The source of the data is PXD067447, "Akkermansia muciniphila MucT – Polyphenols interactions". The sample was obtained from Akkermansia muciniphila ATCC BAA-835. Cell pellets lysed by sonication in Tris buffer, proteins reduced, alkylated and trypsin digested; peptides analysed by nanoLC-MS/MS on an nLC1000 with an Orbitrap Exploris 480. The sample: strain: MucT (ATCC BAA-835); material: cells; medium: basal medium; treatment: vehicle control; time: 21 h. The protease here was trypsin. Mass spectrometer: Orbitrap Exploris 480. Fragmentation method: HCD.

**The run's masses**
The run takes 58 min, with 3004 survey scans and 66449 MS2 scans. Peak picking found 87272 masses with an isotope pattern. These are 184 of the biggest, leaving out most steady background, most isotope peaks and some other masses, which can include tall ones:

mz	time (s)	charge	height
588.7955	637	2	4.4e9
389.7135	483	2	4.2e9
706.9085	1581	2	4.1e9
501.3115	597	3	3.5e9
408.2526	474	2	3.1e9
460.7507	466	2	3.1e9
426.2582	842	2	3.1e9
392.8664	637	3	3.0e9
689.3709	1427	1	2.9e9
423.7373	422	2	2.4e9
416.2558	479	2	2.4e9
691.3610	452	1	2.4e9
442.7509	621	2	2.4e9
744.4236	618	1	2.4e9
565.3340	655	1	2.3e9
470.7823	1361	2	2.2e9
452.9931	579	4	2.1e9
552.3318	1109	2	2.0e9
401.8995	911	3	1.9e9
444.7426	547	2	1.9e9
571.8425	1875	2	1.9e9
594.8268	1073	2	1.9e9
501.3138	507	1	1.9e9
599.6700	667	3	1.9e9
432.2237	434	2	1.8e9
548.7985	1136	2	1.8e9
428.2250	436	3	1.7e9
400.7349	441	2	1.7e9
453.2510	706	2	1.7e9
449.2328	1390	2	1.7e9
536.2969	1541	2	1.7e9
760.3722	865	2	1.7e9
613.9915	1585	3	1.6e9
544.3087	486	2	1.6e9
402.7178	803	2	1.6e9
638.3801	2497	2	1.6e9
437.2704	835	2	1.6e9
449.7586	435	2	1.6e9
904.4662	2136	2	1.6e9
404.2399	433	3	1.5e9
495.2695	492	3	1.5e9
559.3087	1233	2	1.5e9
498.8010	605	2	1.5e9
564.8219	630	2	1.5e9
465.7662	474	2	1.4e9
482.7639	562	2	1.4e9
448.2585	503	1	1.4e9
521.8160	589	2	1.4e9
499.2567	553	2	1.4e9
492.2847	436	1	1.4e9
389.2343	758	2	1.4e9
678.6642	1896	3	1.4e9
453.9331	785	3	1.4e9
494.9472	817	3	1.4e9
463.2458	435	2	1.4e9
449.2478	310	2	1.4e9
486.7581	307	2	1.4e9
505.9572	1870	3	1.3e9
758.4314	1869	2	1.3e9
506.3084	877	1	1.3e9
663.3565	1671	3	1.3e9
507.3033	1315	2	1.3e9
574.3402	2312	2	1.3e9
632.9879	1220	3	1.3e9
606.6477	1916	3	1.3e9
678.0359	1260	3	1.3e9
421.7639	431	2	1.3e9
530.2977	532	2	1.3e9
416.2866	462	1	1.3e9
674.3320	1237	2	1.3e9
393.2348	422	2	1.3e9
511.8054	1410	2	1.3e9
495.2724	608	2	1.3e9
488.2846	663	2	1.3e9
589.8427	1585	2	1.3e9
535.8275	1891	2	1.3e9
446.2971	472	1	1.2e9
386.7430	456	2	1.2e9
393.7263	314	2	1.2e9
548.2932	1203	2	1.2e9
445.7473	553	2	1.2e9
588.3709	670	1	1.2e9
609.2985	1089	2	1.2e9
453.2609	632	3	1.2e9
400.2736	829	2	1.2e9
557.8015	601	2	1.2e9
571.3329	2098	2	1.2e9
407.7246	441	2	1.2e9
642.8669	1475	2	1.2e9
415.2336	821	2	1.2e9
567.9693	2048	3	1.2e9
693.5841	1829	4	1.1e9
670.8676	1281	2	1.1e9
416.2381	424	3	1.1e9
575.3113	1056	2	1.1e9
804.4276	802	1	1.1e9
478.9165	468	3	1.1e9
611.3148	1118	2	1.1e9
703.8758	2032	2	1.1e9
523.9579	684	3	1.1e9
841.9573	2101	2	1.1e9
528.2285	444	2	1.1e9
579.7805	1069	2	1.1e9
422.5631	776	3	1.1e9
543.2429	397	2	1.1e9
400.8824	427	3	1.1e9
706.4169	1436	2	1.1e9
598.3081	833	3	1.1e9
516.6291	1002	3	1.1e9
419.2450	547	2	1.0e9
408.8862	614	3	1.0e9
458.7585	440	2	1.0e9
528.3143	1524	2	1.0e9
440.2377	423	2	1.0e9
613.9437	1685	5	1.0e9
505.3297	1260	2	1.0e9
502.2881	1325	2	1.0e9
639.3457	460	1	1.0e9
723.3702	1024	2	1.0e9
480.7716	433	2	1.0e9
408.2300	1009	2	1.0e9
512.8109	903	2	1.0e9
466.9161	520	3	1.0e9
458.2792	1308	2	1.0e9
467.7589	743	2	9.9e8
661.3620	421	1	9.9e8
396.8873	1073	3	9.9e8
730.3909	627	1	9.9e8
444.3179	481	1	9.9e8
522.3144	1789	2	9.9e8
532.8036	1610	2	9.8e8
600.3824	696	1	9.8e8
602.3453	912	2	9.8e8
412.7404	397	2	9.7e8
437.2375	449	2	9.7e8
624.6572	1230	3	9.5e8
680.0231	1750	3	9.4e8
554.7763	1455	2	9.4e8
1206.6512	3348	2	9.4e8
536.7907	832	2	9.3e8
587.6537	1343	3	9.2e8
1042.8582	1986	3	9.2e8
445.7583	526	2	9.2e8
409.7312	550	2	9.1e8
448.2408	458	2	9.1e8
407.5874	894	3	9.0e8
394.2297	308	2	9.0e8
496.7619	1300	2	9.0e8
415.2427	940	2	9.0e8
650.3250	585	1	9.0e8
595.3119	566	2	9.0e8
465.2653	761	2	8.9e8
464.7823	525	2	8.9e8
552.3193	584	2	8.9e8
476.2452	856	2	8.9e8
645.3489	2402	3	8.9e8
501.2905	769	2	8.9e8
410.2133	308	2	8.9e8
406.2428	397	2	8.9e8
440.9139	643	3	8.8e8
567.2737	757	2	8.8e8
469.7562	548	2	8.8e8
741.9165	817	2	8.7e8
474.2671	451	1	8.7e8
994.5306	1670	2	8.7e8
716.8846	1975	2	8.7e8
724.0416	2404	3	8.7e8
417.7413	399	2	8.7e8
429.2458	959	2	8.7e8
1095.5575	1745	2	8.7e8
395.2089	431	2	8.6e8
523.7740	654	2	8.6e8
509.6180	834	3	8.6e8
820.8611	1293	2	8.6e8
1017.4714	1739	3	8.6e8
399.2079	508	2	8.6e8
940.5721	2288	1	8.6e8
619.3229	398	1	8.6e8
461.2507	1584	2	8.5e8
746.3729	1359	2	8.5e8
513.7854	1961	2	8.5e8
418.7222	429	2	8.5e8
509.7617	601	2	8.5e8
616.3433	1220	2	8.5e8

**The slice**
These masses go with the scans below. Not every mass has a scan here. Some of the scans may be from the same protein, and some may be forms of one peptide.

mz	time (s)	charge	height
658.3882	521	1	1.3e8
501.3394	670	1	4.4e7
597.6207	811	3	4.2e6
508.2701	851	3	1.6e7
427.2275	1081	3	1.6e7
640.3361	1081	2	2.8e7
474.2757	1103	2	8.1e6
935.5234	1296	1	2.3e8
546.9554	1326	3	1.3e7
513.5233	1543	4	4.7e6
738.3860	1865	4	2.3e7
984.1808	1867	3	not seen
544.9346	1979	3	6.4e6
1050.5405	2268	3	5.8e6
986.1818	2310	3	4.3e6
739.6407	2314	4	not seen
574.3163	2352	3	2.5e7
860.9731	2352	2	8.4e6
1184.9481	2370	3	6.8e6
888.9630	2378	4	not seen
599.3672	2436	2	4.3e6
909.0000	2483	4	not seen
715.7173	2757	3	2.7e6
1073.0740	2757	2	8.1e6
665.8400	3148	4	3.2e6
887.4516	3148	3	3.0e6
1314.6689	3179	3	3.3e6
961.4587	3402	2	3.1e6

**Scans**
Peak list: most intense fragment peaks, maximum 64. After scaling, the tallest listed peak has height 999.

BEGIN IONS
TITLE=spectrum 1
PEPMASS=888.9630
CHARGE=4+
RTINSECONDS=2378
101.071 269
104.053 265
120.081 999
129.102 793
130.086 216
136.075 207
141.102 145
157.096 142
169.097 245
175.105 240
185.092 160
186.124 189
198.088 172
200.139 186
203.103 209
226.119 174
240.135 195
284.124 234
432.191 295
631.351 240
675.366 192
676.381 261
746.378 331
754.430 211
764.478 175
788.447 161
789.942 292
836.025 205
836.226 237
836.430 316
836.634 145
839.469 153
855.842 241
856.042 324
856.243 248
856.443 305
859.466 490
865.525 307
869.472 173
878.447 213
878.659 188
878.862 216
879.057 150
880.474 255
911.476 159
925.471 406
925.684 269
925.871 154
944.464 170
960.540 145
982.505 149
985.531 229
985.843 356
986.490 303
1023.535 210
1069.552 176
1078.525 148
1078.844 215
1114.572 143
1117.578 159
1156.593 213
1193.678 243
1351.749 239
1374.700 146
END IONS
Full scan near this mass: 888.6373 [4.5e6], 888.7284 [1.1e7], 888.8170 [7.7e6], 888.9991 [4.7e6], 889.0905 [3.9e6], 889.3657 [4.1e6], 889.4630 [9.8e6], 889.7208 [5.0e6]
Peak labels:
120.081 Imm-F
129.102 y1-H2O
130.086 y1-NH3
136.075 Imm-Y
175.105 a2
185.092 b2-H2O
203.103 b2
284.124 GPE internal
676.381 y14^2
754.430 y16^2
764.478 y7
789.942 y17^2
839.469 y18^2
865.525 y8
960.540 y20-H2O^2
985.531 y29^3
1117.578 y33^3
1193.678 y12
1351.749 y14
Candidate: TTGPEIWNDTEGKADIFVAGVGTGGTITGVGKYLK
Confidence: 90%
Could also be: -
From: Cysteine synthase (Amuc_2014, B2UP53)

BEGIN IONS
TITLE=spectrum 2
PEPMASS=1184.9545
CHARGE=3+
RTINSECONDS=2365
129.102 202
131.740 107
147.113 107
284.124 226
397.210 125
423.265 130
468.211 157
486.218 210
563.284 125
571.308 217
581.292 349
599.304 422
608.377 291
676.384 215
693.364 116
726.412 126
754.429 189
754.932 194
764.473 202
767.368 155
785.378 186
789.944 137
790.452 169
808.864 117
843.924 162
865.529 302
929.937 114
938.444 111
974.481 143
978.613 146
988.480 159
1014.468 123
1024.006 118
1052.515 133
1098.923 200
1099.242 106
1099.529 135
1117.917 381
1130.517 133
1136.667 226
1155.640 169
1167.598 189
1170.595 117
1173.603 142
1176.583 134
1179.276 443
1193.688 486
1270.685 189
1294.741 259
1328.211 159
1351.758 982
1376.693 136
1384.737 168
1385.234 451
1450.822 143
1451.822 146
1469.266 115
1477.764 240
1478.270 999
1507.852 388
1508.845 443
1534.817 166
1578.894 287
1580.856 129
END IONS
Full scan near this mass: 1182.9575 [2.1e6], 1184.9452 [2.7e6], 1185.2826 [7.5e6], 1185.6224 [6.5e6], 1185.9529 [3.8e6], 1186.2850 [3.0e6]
Same neutral mass as scan 1, at another charge and at about the same time. The peaks in common include that scan's y7, y8, y12, y14, y14^2, y16^2 and y17^2.
Peak labels:
129.102 y1-H2O
147.113 y1
284.124 GPE internal
397.210 GPEI internal
423.265 y3
468.211 b5-H2O
486.218 b5
571.308 a6
581.292 b6-H2O
599.304 b6
608.377 y5
676.384 y14^2
754.429 y16^2
754.932 y16^2 M+1
764.473 y7
767.368 b7-H2O
785.378 b7
789.944 y17^2
790.452 y17^2 M+1
865.529 y8
929.937 b17-NH3^2
938.444 b17^2
978.613 y9
1014.468 b9
1136.667 y11
1179.276 p-NH3^3
1193.688 y12
1294.741 y13
1351.758 y14
1384.737 y28^2
1385.234 y28^2 M+1
1450.822 y15
1451.822 y15 M+1
1469.266 y29-NH3^2
1477.764 y29^2
1507.852 y16
1508.845 y16 M+1
1578.894 y17
Candidate: TTGPEIWNDTEGKADIFVAGVGTGGTITGVGKYLK
Confidence: 90%
Could also be: -
From: Cysteine synthase (Amuc_2014, B2UP53)

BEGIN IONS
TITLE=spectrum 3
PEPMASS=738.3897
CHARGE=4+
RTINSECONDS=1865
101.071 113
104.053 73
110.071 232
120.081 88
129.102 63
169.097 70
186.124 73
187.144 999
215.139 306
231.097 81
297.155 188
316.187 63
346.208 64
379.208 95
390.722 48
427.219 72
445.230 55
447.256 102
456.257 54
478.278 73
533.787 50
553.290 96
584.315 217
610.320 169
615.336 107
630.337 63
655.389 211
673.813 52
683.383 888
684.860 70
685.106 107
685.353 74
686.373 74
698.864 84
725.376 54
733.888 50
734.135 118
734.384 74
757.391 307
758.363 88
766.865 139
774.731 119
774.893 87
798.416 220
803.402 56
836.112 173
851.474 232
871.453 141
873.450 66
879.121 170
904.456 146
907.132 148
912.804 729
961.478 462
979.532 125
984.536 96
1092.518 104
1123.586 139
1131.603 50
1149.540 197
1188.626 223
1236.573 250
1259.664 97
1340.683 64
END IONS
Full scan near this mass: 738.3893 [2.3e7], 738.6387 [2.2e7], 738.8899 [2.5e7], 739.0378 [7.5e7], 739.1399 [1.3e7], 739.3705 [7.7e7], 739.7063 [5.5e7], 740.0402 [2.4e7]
Peak labels:
110.071 Imm-H
120.081 Imm-F
187.144 a2
215.139 b2
231.097 TE internal
316.187 b3
379.208 y3
427.219 b4-H2O
445.230 b4
478.278 y4
615.336 y5
630.337 y12^2
686.373 b7
698.864 y13^2
733.888 p-H2O^4
734.135 p-NH3^4
734.384 p-NH3^4 M+1
774.731 y22^3
798.416 y23^3
836.112 y24^3
871.453 y8
873.450 b17-NH3^2
879.121 y25^3
912.804 y26^3
984.536 y9
1131.603 y10
1188.626 y11
1259.664 y12
Candidate: TLTEIAGIRPSDSVNHAGFLNAAHVGFR
Confidence: 99%
Could also be: -
From: Single-stranded-DNA-specific exonuclease RecJ (Amuc_0051, B2ULA8)
Probable co-eluting peptide: LRADQVPAQSGMGFFYTGAAK, charge 3, m/z 739.04; its peaks: y4 346.208, y5 447.256, b4 456.257, b5 584.315, y6 610.320, b6 683.383, y7 757.391, b8 851.474, y8 904.456, y9 961.478, b9 979.532, y10 1092.518, b11 1123.586, y11 1149.540, y12 1236.573

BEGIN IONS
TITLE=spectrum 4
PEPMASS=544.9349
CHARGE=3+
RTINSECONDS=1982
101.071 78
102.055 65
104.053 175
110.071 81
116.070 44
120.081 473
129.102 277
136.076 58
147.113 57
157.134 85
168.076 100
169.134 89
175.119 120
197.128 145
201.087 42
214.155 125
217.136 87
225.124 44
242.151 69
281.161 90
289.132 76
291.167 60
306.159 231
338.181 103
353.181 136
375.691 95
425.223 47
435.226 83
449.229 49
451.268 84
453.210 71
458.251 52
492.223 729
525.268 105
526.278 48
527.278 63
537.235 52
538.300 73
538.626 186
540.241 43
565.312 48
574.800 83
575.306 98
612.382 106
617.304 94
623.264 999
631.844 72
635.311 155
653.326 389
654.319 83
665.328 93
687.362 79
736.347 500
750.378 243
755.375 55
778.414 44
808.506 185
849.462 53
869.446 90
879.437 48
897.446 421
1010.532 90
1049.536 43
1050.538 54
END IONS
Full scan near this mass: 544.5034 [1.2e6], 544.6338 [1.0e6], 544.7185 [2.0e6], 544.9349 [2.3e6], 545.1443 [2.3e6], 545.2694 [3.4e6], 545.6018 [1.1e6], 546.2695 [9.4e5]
Peak labels:
102.055 Imm-E
104.053 Imm-M
110.071 Imm-H
120.081 Imm-F
175.119 y1
289.132 y2-NH3
306.159 y2
338.181 b3
375.691 b7^2
449.229 b8^2
451.268 b4
453.210 HLSD internal
492.223 y4
538.300 b5
623.264 y5
635.311 b6-H2O
653.326 b6
736.347 y6
750.378 b7
869.446 a8
879.437 b8-H2O
897.446 b8
1010.532 b9
Candidate: LSHLSDPFLMGEMR
Confidence: 99%
Could also be: -
From: Single-stranded-DNA-specific exonuclease RecJ (Amuc_0051, B2ULA8)
Probable co-eluting peptide: QLQIVAEAIKMDSGK, charge 3, m/z 544.30; its peaks: y1 147.113, b2 242.151, y3 291.167, y5 537.235, y6 665.328, y7 778.414, y10 1049.536

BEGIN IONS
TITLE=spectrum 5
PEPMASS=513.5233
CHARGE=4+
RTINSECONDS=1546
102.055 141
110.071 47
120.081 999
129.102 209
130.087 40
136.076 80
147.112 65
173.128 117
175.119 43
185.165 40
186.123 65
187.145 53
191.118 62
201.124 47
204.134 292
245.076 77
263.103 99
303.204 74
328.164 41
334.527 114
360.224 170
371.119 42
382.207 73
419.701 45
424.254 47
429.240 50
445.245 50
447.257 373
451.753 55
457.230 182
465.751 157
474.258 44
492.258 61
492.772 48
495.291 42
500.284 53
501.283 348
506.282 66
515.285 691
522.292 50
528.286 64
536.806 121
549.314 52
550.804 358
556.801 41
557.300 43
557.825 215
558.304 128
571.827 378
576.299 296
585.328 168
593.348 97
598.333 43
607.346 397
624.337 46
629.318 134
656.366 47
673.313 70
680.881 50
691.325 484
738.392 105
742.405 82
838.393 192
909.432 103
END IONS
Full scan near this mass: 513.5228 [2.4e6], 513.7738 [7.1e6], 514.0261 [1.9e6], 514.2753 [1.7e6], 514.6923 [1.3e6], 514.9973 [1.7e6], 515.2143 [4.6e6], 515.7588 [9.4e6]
Peak labels:
102.055 Imm-E
110.071 Imm-H
120.081 Imm-F
129.102 y1-H2O
130.087 y1-NH3
136.076 Imm-Y
147.112 y1
186.123 y2-H2O
204.134 y2
245.076 DE internal
263.103 FD internal
303.204 y3
360.224 y4
419.701 y8^2
429.240 a3
445.245 PTFV internal
447.257 y5
457.230 b3
465.751 b7^2
506.282 b8-H2O^2
515.285 b8^2
571.827 b9^2
576.299 y6
585.328 b4
607.346 b10^2
673.313 y7-H2O
680.881 b11^2
691.325 y7
738.392 b12^2
838.393 y8
909.432 y9
Candidate: RYHKPTFVIAFDESGVGK
Confidence: 99%
Could also be: -
From: Single-stranded-DNA-specific exonuclease RecJ (Amuc_0051, B2ULA8)

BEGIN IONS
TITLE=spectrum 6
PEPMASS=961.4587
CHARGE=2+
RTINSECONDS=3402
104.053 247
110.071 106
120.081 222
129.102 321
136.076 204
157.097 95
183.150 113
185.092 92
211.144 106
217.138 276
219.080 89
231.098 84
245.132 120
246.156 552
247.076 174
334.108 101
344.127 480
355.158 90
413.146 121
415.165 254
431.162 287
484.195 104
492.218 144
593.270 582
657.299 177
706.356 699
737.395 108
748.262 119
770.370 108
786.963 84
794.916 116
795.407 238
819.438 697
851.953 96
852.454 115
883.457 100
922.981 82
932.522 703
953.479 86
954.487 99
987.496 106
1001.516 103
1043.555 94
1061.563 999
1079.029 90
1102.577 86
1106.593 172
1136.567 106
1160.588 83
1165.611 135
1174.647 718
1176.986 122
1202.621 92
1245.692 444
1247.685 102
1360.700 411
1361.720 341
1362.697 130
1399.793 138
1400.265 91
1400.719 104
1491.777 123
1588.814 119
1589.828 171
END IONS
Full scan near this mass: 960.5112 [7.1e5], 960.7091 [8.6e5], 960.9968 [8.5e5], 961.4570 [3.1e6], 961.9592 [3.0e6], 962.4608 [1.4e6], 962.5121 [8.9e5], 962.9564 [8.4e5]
Peak labels:
104.053 Imm-M
157.097 SP-CO internal
185.092 SP internal
219.080 a2
246.156 y2
247.076 b2
334.108 b3
344.127 PMD internal
413.146 b4-H2O
415.165 PMDA internal
431.162 b4
492.218 y4
593.270 y5
706.356 y6
748.262 b7
794.916 y14^2
819.438 y7
932.522 y8
1043.555 y9-H2O
1061.563 y9
1174.647 y10
1245.692 y11
1360.700 y12
1491.777 y13
1588.814 y14
1589.828 y14 M+1
Candidate: MDSPMDALELLLTMDAR
Confidence: 99%
Could also be: -
From: Single-stranded-DNA-specific exonuclease RecJ (Amuc_0051, B2ULA8)

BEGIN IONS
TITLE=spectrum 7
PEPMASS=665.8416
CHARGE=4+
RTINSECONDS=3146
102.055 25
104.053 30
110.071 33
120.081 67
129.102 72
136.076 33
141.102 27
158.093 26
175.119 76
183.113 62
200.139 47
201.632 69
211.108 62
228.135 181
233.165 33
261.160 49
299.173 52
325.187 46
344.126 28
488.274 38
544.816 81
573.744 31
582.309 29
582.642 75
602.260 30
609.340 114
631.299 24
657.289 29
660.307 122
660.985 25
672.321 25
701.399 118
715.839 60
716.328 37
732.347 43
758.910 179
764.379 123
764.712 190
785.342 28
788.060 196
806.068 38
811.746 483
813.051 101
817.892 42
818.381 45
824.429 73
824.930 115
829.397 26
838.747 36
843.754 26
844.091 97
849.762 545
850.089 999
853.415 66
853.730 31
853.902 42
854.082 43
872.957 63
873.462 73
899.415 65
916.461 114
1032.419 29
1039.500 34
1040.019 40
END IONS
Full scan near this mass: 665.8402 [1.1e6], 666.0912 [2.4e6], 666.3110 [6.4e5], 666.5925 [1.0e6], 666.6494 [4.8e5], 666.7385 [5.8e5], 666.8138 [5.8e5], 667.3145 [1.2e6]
Peak labels:
102.055 Imm-E
104.053 Imm-M
158.093 y1-NH3
175.119 y1
200.139 a2
201.632 y3^2
211.108 b2-NH3
228.135 b2
299.173 b3
344.126 PMD internal
488.274 y8^2
544.816 y9^2
582.309 y15^3
609.340 y10^2
631.299 y5-NH3
657.289 b13-NH3^2
701.399 y12^2
732.347 y6-NH3
758.910 y13^2
764.379 y20^3
764.712 y20^3 M+1
788.060 y21^3
811.746 y22^3
824.429 y14^2
824.930 y14^2 M+1
829.397 b8
849.762 y23^3
850.089 y23^3 M+1
872.957 y15^2
873.462 y15^2 M+1
899.415 b9-NH3
916.461 y16^2
1039.500 y18^2
Candidate: INAAGRMDSPMDALELLLTMDARR
Confidence: 99%
Could also be: -
From: Single-stranded-DNA-specific exonuclease RecJ (Amuc_0051, B2ULA8)

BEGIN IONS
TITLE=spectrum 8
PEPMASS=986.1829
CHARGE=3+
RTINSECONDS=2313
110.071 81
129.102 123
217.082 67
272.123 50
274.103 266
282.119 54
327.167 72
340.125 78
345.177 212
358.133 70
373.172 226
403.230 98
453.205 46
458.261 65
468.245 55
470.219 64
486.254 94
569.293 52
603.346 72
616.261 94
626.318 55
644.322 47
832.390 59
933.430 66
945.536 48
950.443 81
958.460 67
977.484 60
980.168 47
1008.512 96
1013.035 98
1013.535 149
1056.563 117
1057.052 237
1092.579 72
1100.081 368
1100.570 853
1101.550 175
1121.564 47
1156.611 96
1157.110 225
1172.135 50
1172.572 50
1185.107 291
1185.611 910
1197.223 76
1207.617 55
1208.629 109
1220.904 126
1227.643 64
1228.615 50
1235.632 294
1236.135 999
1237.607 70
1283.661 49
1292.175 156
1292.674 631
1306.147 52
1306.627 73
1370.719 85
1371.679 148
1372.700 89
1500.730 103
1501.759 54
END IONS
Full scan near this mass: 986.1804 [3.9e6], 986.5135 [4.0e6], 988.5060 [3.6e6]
Peak labels:
129.102 y1-H2O
217.082 b2
272.123 DGV internal
274.103 b3
345.177 a4
373.172 b4
458.261 a5
468.245 b5-H2O
486.254 b5
569.293 b6-H2O
626.318 b7-H2O
644.322 b7
980.168 p-H2O^3
1013.535 y19^2
1057.052 y20^2
1100.570 y21^2
1156.611 y10
1157.110 y22^2
1185.611 y23^2
1236.135 y24^2
1283.661 y25-H2O^2
1292.674 y25^2
1370.719 y27^2
Candidate: TDGVLTGISSGAALWAATQVARRPEN[Deamidated]EGK
Confidence: 70%
Could also be: TDGVLTGISSGAALWAATQ[Deamidated]VARRPENEGK - 20%
From: Cysteine synthase (Amuc_2014, B2UP53)

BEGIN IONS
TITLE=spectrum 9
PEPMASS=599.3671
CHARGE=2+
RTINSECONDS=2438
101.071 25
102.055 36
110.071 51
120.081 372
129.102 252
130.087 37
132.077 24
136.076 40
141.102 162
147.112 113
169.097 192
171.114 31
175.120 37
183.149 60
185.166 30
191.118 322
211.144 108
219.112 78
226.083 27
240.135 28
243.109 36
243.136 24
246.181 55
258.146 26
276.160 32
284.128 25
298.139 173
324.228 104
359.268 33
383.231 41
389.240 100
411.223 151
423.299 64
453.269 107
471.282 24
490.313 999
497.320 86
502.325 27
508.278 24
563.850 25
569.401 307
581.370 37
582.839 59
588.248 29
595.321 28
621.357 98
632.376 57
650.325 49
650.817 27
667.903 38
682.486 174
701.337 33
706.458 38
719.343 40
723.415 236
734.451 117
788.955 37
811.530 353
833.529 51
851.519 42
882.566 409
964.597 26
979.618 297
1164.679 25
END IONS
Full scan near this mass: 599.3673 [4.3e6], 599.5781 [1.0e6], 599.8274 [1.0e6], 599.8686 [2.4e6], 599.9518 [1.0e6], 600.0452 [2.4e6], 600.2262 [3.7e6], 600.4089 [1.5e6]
Peak labels:
102.055 Imm-E
120.081 Imm-F
129.102 y1-H2O
130.087 y1-NH3
141.102 PA-CO internal
147.112 y1
169.097 PA internal
183.149 LP-CO internal
191.118 a2
211.144 LP internal
219.112 b2
243.136 EL internal
246.181 y2
298.139 PAE internal
324.228 LPL internal
359.268 y3
411.223 PAEL internal
423.299 PLLV internal
453.269 ELPL internal
490.313 y9^2
508.278 PAELP internal
563.850 y10^2
569.401 y5
621.357 PAELPL internal
682.486 y6
811.530 y7
882.566 y8
979.618 y9
Candidate: AFPAELPLLVK
Confidence: 99%
Could also be: -
From: Single-stranded-DNA-specific exonuclease RecJ (Amuc_0051, B2ULA8)

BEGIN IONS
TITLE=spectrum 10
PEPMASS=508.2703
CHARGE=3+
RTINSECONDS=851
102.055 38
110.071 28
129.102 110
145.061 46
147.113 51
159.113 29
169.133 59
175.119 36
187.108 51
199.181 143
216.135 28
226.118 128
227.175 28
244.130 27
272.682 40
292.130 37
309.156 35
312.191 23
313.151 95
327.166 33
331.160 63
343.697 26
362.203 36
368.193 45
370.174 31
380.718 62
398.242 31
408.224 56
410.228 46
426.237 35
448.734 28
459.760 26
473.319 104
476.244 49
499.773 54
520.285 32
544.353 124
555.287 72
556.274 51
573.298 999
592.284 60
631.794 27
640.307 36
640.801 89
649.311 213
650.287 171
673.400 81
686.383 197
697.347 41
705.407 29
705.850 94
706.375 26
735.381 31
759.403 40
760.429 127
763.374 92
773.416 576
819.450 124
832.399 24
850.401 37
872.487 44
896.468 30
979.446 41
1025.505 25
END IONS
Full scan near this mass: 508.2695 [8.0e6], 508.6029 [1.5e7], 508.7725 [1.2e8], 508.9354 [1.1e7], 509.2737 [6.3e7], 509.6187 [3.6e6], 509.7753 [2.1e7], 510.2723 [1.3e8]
Peak labels:
102.055 Imm-E
175.119 y1
272.682 y5^2
380.718 y7^2
473.319 y4
544.353 y5
650.287 b6
673.400 y6
735.381 a7
760.429 y7
763.374 b7
832.399 b8-H2O
850.401 b8
979.446 b9
Candidate: SREGYGLSEAGIKR
Confidence: 90%
Could also be: -
From: Single-stranded-DNA-specific exonuclease RecJ (Amuc_0051, B2ULA8)
Probable co-eluting peptide: GSVSLPNGTGK, charge 2, m/z 508.77; its peaks: b2 145.061, y1 147.113, b3 244.130, b4 331.160, y4 362.203, y5 476.244, y6 573.298, y7 686.383, y8 773.416, y9 872.487

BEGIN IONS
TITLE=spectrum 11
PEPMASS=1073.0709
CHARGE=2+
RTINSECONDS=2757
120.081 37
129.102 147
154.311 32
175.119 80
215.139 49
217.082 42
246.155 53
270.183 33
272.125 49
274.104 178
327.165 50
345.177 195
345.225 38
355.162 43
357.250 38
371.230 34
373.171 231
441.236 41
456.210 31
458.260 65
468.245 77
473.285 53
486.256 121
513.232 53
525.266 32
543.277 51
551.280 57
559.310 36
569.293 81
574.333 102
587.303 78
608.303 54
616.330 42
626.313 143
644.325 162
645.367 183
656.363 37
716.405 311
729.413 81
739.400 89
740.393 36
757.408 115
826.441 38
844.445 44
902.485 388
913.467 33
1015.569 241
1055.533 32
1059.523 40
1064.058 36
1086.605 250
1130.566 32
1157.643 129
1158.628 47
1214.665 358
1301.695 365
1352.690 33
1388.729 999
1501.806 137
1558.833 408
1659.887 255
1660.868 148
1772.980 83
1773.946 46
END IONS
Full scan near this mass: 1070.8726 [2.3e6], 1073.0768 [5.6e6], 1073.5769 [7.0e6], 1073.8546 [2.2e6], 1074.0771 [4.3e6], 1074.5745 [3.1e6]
Peak labels:
175.119 y1
215.139 LT internal
217.082 b2
246.155 y2
270.183 GVL internal
272.125 DGV internal
274.104 b3
345.177 a4
345.225 y3
355.162 b4-H2O
371.230 GVLT internal
373.171 b4
458.260 a5
468.245 b5-H2O
473.285 y4
486.256 b5
559.310 a6
569.293 b6-H2O
574.333 y5
587.303 b6
616.330 a7
626.313 b7-H2O
644.325 b7
645.367 y6
716.405 y7
729.413 a8
739.400 b8-H2O
757.408 b8
844.445 b9
902.485 y8
913.467 b10-H2O
1015.569 y9
1059.523 b12
1064.058 p-H2O^2
1086.605 y10
1130.566 b13
1157.643 y11
1214.665 y12
1301.695 y13
1388.729 y14
1501.806 y15
1558.833 y16
1659.887 y17
1772.980 y18
Candidate: TDGVLTGISSGAALWAATQVAR
Confidence: 99%
Could also be: -
From: Cysteine synthase (Amuc_2014, B2UP53)

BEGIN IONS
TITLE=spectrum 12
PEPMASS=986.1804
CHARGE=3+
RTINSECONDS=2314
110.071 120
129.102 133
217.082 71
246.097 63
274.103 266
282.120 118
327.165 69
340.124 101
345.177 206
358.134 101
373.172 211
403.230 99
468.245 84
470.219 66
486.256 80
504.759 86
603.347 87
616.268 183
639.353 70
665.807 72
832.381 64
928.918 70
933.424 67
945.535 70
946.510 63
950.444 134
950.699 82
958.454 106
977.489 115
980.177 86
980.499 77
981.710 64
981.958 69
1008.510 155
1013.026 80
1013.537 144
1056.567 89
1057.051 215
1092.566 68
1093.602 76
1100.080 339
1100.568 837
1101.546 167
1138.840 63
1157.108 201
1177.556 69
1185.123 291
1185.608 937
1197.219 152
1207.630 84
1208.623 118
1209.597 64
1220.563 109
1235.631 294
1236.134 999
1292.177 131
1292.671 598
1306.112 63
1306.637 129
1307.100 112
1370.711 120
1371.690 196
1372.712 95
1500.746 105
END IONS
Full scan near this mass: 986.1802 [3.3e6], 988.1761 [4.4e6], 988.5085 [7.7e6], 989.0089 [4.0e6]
Peak labels:
129.102 y1-H2O
217.082 b2
274.103 b3
345.177 a4
373.172 b4
468.245 b5-H2O
486.256 b5
980.177 p-H2O^3
980.499 p-NH3^3
1013.537 y19^2
1057.051 y20^2
1100.568 y21^2
1157.108 y22^2
1185.608 y23^2
1236.134 y24^2
1292.671 y25^2
1370.711 y27^2
1500.746 b16
Candidate: TDGVLTGISSGAALWAATQVARRPEN[Deamidated]EGK
Confidence: 40%
Could also be: TDGVLTGISSGAALWAATQ[Deamidated]VARRPENEGK - 40%
From: Cysteine synthase (Amuc_2014, B2UP53), if the peptide is right

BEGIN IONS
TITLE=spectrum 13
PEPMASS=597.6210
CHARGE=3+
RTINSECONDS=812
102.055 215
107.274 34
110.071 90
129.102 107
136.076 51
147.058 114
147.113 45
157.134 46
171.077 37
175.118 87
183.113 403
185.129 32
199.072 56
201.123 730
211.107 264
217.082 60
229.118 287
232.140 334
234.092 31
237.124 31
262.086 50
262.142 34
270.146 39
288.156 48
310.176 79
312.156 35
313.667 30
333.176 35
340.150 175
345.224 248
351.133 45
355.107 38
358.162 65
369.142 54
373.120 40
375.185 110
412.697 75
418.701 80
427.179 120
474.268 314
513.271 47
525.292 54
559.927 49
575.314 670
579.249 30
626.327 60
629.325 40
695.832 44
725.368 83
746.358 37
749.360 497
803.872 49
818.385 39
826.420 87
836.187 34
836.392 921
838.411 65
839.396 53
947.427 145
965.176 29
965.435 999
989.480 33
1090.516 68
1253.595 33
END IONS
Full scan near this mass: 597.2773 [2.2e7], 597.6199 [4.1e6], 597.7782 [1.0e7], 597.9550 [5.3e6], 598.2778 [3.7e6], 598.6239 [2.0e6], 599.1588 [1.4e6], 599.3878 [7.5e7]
Peak labels:
102.055 Imm-E
110.071 Imm-H
136.076 Imm-Y
157.134 a2
175.118 y1
185.129 b2
525.292 y4
559.927 y14^3
695.832 y11^2
725.368 y6
746.358 y12^2
803.872 y13^2
826.420 y7
839.396 y14^2
947.427 b8-H2O
965.435 b8
989.480 y8
1090.516 y9
1253.595 y10
Candidate: LADTHYTYTEANHVR
Confidence: 99%
Could also be: -
From: YD repeat protein (Amuc_0735, B2UQ36)

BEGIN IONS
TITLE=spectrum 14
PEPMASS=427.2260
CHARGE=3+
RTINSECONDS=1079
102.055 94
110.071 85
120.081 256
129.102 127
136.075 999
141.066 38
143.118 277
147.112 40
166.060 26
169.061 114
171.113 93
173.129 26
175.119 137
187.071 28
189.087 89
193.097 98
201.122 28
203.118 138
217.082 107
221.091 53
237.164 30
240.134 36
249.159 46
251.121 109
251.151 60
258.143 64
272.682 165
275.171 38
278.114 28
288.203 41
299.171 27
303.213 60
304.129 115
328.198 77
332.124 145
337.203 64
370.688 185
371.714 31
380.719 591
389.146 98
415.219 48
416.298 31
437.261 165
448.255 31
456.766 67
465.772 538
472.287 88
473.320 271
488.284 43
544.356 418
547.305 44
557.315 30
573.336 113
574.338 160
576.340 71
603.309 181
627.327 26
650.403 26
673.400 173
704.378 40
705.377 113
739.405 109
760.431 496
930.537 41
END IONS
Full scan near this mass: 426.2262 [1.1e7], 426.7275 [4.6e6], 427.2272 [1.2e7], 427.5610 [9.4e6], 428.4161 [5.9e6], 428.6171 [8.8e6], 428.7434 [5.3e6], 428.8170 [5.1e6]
Relative to scan 10, this peptide measures about 243.13 Da lighter. Shared peaks include that scan's y1, y4, y5, y5^2, y6, y7 and y7^2.
Peak labels:
102.055 a1
136.075 Imm-Y
143.118 GL-CO internal
169.061 b2-H2O
171.113 GL internal
173.129 LS-CO internal
175.119 y1
187.071 b2
189.087 SE-CO internal
193.097 GY-CO internal
201.122 LS internal
217.082 SE internal
221.091 GY internal
237.164 y4^2
240.134 GLS-H2O internal
258.143 GLS internal
272.682 y5^2
278.114 GYG internal
303.213 y2
328.198 y6-H2O^2
332.124 b3-H2O
337.203 y6^2
371.714 y7-H2O^2
380.719 y7^2
389.146 b4-H2O
416.298 y3
437.261 y8^2
456.766 y9-H2O^2
465.772 y9^2
473.320 y4
544.356 y5
547.305 y10^2
673.400 y6
760.431 y7
930.537 y9
Candidate: EGYGLSEAGIKR
Confidence: 99%
Could also be: -
From: Single-stranded-DNA-specific exonuclease RecJ (Amuc_0051, B2ULA8)

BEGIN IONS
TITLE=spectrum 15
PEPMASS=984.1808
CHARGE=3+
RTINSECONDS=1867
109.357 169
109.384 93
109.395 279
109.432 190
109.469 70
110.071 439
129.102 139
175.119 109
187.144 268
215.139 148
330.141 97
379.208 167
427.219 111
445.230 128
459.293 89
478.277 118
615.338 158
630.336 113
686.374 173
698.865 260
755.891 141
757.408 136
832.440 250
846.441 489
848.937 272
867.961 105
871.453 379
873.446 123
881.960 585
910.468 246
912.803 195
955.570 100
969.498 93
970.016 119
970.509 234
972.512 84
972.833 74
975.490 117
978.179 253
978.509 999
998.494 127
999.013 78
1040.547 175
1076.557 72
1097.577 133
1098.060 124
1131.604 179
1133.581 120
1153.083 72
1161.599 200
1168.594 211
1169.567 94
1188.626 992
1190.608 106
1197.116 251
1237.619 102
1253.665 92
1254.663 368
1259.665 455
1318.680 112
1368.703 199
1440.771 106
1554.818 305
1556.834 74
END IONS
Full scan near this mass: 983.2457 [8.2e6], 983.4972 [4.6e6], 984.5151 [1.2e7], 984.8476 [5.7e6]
Same neutral mass as scan 3, at another charge and at about the same time. The peaks in common include scan 3's y5, y8, y10, y11, y12, y12^2, y13^2 and y26^3.
Peak labels:
110.071 Imm-H
175.119 y1
187.144 a2
215.139 b2
379.208 y3
427.219 b4-H2O
445.230 b4
478.277 y4
615.338 y5
630.336 y12^2
686.374 b7
698.865 y13^2
755.891 y14^2
757.408 y7
846.441 b16^2
848.937 y16^2
871.453 y8
873.446 b17-NH3^2
881.960 b17^2
910.468 b18^2
912.803 y26^3
955.570 b9
975.490 b19-NH3^2
978.179 p-H2O^3
978.509 p-NH3^3
998.494 y19^2
1040.547 b20^2
1076.557 y20^2
1097.577 b21^2
1131.604 y10
1153.083 y22-NH3^2
1161.599 y22^2
1168.594 b23^2
1188.626 y11
1197.116 y23^2
1253.665 y24^2
1254.663 b12
1259.665 y12
1368.703 y26^2
1440.771 b14
1554.818 b15
Candidate: TLTEIAGIRPSDSVNHAGFLNAAHVGFR
Confidence: 99%
Could also be: -
From: Single-stranded-DNA-specific exonuclease RecJ (Amuc_0051, B2ULA8)

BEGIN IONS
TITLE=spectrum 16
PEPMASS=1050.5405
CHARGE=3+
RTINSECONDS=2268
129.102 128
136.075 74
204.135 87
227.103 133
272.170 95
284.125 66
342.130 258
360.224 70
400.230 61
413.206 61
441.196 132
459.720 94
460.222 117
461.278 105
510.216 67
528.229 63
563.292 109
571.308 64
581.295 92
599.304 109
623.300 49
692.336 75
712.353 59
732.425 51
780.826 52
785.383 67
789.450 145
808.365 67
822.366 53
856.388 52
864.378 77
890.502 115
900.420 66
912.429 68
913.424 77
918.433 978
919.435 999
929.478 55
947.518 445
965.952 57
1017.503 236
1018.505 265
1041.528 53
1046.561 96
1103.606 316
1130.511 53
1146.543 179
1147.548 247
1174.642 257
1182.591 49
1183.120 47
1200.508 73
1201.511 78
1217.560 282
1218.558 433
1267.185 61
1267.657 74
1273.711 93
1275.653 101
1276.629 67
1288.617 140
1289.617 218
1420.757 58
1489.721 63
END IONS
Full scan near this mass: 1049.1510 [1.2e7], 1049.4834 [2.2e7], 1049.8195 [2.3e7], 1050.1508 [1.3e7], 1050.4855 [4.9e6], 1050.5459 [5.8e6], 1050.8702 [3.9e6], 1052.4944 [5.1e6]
Peak labels:
129.102 y1-H2O
204.135 y2
284.125 GPE internal
360.224 y4
571.308 a6
581.295 b6-H2O
599.304 b6
732.425 y8
785.383 b7
789.450 y9
808.365 b15^2
856.388 b16-NH3^2
890.502 y10
947.518 y11
1103.606 y13
1174.642 y14
1273.711 y15
1275.653 y26^2
Candidate: TTGPEIWNDTEGKADIFVAGVGTGGTITGVGK picked at isotope +1
Confidence: 90%
Could also be: -
From: Cysteine synthase (Amuc_2014, B2UP53)

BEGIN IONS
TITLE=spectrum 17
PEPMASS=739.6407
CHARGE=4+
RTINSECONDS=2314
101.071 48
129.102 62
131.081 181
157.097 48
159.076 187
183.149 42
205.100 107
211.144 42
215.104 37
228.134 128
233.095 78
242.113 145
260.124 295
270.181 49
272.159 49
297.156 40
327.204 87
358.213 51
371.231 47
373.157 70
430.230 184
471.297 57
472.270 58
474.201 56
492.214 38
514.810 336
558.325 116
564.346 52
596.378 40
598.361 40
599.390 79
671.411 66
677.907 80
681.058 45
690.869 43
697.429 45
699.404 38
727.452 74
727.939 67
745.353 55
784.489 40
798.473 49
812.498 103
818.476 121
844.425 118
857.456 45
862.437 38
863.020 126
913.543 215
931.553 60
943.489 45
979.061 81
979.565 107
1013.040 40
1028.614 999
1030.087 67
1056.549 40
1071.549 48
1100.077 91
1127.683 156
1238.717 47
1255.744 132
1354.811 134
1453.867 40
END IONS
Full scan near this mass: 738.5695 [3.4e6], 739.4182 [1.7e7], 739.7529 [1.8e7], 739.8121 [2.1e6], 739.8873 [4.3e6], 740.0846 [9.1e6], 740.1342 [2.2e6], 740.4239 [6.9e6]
Peak labels:
101.071 Imm-Q
129.102 y1-H2O
215.104 y4-H2O^2
844.425 b9
1013.040 y19^2
1056.549 y9
1100.077 y21^2
Candidate: TDGVLTGISSGAALWAATQVARRPENEGK
Confidence: 60%
Could also be: -
From: Cysteine synthase (Amuc_2014, B2UP53), if the peptide is right
Probable co-eluting peptide: SATMTTGLVVQVPLFIKPGEK, charge 3, m/z 739.42; its peaks: b2 159.076, b3 260.124, y4 430.230, b5 492.214, y5 558.325, y6 671.411, y7 818.476, b9 862.437, y9 1028.614, y10 1127.683, y11 1255.744, y12 1354.811

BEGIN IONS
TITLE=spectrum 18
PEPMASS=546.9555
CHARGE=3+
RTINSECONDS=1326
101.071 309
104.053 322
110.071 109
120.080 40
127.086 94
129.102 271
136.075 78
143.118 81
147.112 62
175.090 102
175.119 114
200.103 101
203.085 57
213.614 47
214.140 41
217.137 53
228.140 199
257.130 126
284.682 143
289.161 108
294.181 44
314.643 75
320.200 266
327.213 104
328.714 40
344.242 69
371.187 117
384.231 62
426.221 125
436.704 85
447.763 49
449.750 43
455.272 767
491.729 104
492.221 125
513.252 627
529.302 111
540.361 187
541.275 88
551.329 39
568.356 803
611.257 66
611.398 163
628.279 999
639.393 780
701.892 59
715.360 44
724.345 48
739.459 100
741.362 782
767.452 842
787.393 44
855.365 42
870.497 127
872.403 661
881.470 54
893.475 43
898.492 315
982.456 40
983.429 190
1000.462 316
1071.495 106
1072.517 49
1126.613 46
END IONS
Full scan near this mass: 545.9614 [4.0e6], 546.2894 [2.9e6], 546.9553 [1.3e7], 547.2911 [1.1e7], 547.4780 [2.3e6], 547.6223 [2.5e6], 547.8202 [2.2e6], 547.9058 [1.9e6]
Peak labels:
101.071 Imm-Q
104.053 Imm-M
110.071 Imm-H
175.119 y1
200.103 AQ internal
213.614 y3^2
228.140 b4^2
257.130 y4^2
284.682 b5^2
289.161 y2
314.643 y5^2
320.200 b6^2
327.213 b3
371.187 y6^2
384.231 b7^2
426.221 y3
436.704 y7^2
449.750 b8^2
455.272 b4
491.729 y8-H2O^2
492.221 y8-NH3^2
513.252 y4
540.361 a5
541.275 p-NH3^3
551.329 b5-NH3
568.356 b5
611.257 y5-NH3
611.398 a6
628.279 y5
639.393 b6
739.459 a7
741.362 y6
767.452 b7
870.497 a8
872.403 y7
881.470 b8-NH3
898.492 b8
982.456 y8-H2O
983.429 y8-NH3
1000.462 y8
1071.495 y9
1126.613 b10
Candidate: RAVQLAQMLDSHNR
Confidence: 99%
Could also be: -
From: Single-stranded-DNA-specific exonuclease RecJ (Amuc_0051, B2ULA8)

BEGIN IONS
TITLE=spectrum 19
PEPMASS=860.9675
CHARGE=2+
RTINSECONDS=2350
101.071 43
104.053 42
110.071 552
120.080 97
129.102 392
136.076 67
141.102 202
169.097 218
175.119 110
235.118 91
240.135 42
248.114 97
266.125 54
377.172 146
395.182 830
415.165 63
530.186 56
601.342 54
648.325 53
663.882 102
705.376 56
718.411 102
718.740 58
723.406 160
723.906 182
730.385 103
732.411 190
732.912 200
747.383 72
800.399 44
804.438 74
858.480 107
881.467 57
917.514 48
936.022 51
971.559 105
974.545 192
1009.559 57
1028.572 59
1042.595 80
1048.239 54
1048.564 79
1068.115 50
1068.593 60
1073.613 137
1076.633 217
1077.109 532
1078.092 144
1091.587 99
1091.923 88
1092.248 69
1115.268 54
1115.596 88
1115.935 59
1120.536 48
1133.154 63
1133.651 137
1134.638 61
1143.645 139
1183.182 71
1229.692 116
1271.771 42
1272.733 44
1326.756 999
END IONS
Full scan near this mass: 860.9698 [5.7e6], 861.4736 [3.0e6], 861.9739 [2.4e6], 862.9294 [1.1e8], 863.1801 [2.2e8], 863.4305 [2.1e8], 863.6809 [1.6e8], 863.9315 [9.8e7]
Peak labels:
101.071 Imm-Q
104.053 Imm-M
110.071 Imm-H
175.119 y1
235.118 HP internal
377.172 b3-H2O
395.182 b3
648.325 b6
663.882 y13^2
705.376 y6
723.406 y14-H2O^2
723.906 y14-H2O^2 M+1
732.411 y14^2
732.912 y14^2 M+1
804.438 y7
974.545 y9
1073.613 y10
1229.692 y12
1326.756 y13
Candidate: AWHPGVVGIVASQLMR
Confidence: 99%
Could also be: -
From: Single-stranded-DNA-specific exonuclease RecJ (Amuc_0051, B2ULA8)

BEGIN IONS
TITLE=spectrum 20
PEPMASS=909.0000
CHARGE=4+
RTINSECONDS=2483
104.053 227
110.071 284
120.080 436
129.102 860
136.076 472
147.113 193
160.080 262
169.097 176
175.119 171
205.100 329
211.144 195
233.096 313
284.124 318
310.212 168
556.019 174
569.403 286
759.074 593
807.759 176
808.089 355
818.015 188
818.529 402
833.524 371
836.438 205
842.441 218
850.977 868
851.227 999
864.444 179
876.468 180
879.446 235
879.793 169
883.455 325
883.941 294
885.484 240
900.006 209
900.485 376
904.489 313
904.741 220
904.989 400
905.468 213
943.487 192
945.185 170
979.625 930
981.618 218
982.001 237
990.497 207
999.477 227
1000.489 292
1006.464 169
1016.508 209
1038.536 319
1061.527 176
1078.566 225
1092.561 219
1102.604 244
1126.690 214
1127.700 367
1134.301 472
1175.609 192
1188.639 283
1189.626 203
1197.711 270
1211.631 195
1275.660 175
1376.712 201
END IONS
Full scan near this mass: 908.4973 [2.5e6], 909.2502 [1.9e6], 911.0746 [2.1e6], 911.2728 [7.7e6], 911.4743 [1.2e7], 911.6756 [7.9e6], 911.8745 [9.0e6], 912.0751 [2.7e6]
Peak labels:
104.053 Imm-M
110.071 Imm-H
120.080 Imm-F
129.102 y1-H2O
147.113 y1
205.100 a2
233.096 b2
310.212 PVL internal
569.403 y5
818.015 y15^2
904.489 p-NH3^4
904.741 p-NH3^4 M+1
904.989 p-NH3^4 M+2
979.625 y9
999.477 b17^2
1126.690 y10
1127.700 y10 M+1
1197.711 y11
Candidate: MTPGFHWTLRPSVKEDDPVLKAFPAELPLLVK picked at isotope +1
Confidence: 60%
Could also be: -
From: Single-stranded-DNA-specific exonuclease RecJ (Amuc_0051, B2ULA8), if the peptide is right

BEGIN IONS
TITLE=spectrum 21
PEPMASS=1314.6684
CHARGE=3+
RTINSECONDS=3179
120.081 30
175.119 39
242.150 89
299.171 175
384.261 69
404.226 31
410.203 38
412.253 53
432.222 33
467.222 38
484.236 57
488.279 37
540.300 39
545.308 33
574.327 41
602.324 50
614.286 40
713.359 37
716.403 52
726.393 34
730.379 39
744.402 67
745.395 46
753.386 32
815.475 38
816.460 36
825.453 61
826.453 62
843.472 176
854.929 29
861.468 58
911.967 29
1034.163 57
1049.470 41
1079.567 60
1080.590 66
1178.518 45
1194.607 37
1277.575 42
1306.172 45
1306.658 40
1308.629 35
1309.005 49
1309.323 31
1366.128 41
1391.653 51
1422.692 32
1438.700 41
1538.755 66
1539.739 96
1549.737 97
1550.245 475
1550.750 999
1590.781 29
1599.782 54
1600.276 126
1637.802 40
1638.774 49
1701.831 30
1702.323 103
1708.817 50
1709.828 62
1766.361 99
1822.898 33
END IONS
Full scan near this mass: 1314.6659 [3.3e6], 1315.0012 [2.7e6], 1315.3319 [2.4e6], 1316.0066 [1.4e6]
Peak labels:
120.081 Imm-F
175.119 y1
242.150 b2
299.171 b3
384.261 a4
412.253 b4
484.236 PGTLD internal
488.279 y4
540.300 y10^2
716.403 a8
726.393 b8-H2O
744.402 b8
815.475 a9
825.453 b9-H2O
826.453 b9-NH3
843.472 b9
861.468 y8
911.967 y17^2
1079.567 y10
1080.590 b12-H2O
1194.607 y11
1308.629 y24^2
1309.005 p-NH3^3
1366.128 y25^2
1422.692 y26^2
1438.700 y13
1539.739 y14
1550.245 y29^2
1550.750 y29^2 M+1
1590.781 y30-H2O^2
1599.782 y30^2
1600.276 y30^2 M+1
1638.774 y15
1701.831 y32^2
1702.323 y32^2 M+1
1709.828 y16
1822.898 y17
Candidate: IQGIGAGFVPGTLDTSVYDEVIAVTN[Deamidated]EDAFSTGKELAR
Confidence: 90%
Could also be: -
From: Cysteine synthase (Amuc_2014, B2UP53)

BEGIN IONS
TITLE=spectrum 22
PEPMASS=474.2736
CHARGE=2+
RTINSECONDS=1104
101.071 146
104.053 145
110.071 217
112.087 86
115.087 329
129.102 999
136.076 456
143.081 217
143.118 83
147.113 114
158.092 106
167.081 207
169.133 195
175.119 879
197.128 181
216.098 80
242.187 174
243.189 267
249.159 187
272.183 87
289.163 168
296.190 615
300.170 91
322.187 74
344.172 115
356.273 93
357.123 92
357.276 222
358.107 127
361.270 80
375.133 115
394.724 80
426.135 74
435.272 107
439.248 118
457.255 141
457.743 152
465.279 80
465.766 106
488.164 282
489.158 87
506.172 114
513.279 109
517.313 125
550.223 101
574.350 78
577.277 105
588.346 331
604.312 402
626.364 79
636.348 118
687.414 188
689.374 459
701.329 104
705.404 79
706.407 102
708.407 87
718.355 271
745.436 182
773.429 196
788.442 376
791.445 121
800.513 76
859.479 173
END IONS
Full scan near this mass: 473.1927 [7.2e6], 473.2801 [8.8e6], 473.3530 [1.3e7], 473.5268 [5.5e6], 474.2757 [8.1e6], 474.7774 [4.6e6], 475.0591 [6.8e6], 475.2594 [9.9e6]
Peak labels:
112.087 Imm-R-NH3
115.087 a2
143.081 b2
158.092 y1-NH3
175.119 y1
296.190 y4^2
322.187 y2
394.724 y6-NH3^2
435.272 y3
465.766 p-NH3^2
513.279 b5
574.350 y4-NH3
626.364 b6
689.374 y5-NH3
745.436 a7
773.429 b7
788.442 y6-NH3
859.479 y7-NH3
Candidate: AAVDRIFR
Confidence: 99%
Could also be: -
From: Single-stranded-DNA-specific exonuclease RecJ (Amuc_0051, B2ULA8)

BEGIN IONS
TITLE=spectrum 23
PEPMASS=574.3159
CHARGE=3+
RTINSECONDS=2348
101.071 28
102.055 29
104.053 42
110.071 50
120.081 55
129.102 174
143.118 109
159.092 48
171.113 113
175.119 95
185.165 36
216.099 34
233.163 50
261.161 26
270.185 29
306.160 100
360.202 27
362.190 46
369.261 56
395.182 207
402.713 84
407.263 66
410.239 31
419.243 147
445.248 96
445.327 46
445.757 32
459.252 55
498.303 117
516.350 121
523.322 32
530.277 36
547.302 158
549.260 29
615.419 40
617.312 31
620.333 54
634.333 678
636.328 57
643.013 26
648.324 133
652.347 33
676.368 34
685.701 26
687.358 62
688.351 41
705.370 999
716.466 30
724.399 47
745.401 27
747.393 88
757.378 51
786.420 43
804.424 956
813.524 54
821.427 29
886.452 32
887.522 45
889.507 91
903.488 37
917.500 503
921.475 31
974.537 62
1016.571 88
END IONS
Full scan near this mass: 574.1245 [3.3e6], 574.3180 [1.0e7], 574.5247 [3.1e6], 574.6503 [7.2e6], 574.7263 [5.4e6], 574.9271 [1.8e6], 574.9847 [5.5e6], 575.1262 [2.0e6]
Same neutral mass as scan 19, at another charge and at about the same time. Shared peaks include scan 19's b3, b6, y1, y6 and y9.
Peak labels:
101.071 Imm-Q
104.053 Imm-M
110.071 Imm-H
143.118 GI-CO internal
159.092 Imm-W
171.113 GI internal
175.119 y1
216.099 SQ internal
306.160 y2
395.182 b3
402.713 b8^2
410.239 PGVVG internal
419.243 y3
459.252 b9^2
523.322 PGVVGI internal
530.277 y4-NH3
547.302 y4
549.260 b5
617.312 y5-NH3
620.333 a6
634.333 y5
648.324 b6
687.358 y6-H2O
705.370 y6
747.393 b7
889.507 a9
917.500 b9
974.537 y9
1016.571 b10
Candidate: AWHPGVVGIVASQLMR
Confidence: 99%
Could also be: -
From: Single-stranded-DNA-specific exonuclease RecJ (Amuc_0051, B2ULA8)

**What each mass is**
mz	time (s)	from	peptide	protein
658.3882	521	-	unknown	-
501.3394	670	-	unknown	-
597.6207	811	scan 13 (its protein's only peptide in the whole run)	LADTHYTYTEANHVR	YD repeat protein (B2UQ36) (rests on one peptide)
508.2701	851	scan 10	SREGYGLSEAGIKR	Single-stranded-DNA-specific exonuclease RecJ (B2ULA8)
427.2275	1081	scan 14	EGYGLSEAGIKR	Single-stranded-DNA-specific exonuclease RecJ (B2ULA8)
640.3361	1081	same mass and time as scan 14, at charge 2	EGYGLSEAGIKR	Single-stranded-DNA-specific exonuclease RecJ (B2ULA8)
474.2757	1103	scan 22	AAVDRIFR	Single-stranded-DNA-specific exonuclease RecJ (B2ULA8)
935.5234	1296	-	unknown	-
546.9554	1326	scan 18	RAVQLAQMLDSHNR	Single-stranded-DNA-specific exonuclease RecJ (B2ULA8)
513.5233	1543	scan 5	RYHKPTFVIAFDESGVGK	Single-stranded-DNA-specific exonuclease RecJ (B2ULA8)
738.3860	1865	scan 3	TLTEIAGIRPSDSVNHAGFLNAAHVGFR	Single-stranded-DNA-specific exonuclease RecJ (B2ULA8)
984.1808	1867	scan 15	TLTEIAGIRPSDSVNHAGFLNAAHVGFR	Single-stranded-DNA-specific exonuclease RecJ (B2ULA8)
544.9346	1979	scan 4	LSHLSDPFLMGEMR	Single-stranded-DNA-specific exonuclease RecJ (B2ULA8)
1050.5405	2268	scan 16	TTGPEIWNDTEGKADIFVAGVGTGGTITGVGK picked at isotope +1	Cysteine synthase (B2UP53)
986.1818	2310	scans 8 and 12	TDGVLTGISSGAALWAATQVARRPEN[Deamidated]EGK (uncertain)	Cysteine synthase (B2UP53)
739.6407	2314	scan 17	TDGVLTGISSGAALWAATQVARRPENEGK (uncertain)	Cysteine synthase (B2UP53), if the peptide is right
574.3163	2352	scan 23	AWHPGVVGIVASQLMR	Single-stranded-DNA-specific exonuclease RecJ (B2ULA8)
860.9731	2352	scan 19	AWHPGVVGIVASQLMR	Single-stranded-DNA-specific exonuclease RecJ (B2ULA8)
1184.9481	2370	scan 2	TTGPEIWNDTEGKADIFVAGVGTGGTITGVGKYLK	Cysteine synthase (B2UP53)
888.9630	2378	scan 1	TTGPEIWNDTEGKADIFVAGVGTGGTITGVGKYLK	Cysteine synthase (B2UP53)
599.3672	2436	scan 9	AFPAELPLLVK	Single-stranded-DNA-specific exonuclease RecJ (B2ULA8)
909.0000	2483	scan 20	MTPGFHWTLRPSVKEDDPVLKAFPAELPLLVK picked at isotope +1 (uncertain)	Single-stranded-DNA-specific exonuclease RecJ (B2ULA8), if the peptide is right
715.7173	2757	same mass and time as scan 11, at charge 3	TDGVLTGISSGAALWAATQVAR	Cysteine synthase (B2UP53)
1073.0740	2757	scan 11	TDGVLTGISSGAALWAATQVAR	Cysteine synthase (B2UP53)
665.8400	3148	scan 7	INAAGRMDSPMDALELLLTMDARR	Single-stranded-DNA-specific exonuclease RecJ (B2ULA8)
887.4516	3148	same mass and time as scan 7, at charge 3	INAAGRMDSPMDALELLLTMDARR	Single-stranded-DNA-specific exonuclease RecJ (B2ULA8)
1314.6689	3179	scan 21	IQGIGAGFVPGTLDTSVYDEVIAVTN[Deamidated]EDAFSTGKELAR	Cysteine synthase (B2UP53)
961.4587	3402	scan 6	MDSPMDALELLLTMDAR	Single-stranded-DNA-specific exonuclease RecJ (B2ULA8)

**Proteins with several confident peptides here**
- Scans 1, 2, 8, 11, 16 and 21: 5 peptides of Cysteine synthase (Amuc_2014, B2UP53). These scans cover residues 159-193 and 222-288 of its 309 residues. Scans 12 and 17 may belong here too.
- Scans 3, 4, 5, 6, 7, 9, 10, 14, 15, 18, 19, 22 and 23: 11 peptides of Single-stranded-DNA-specific exonuclease RecJ (Amuc_0051, B2ULA8). These scans cover residues 22-32, 54-75, 119-132, 267-294, 299-335 and 370-403 of its 579 residues. Scan 20 may belong here too.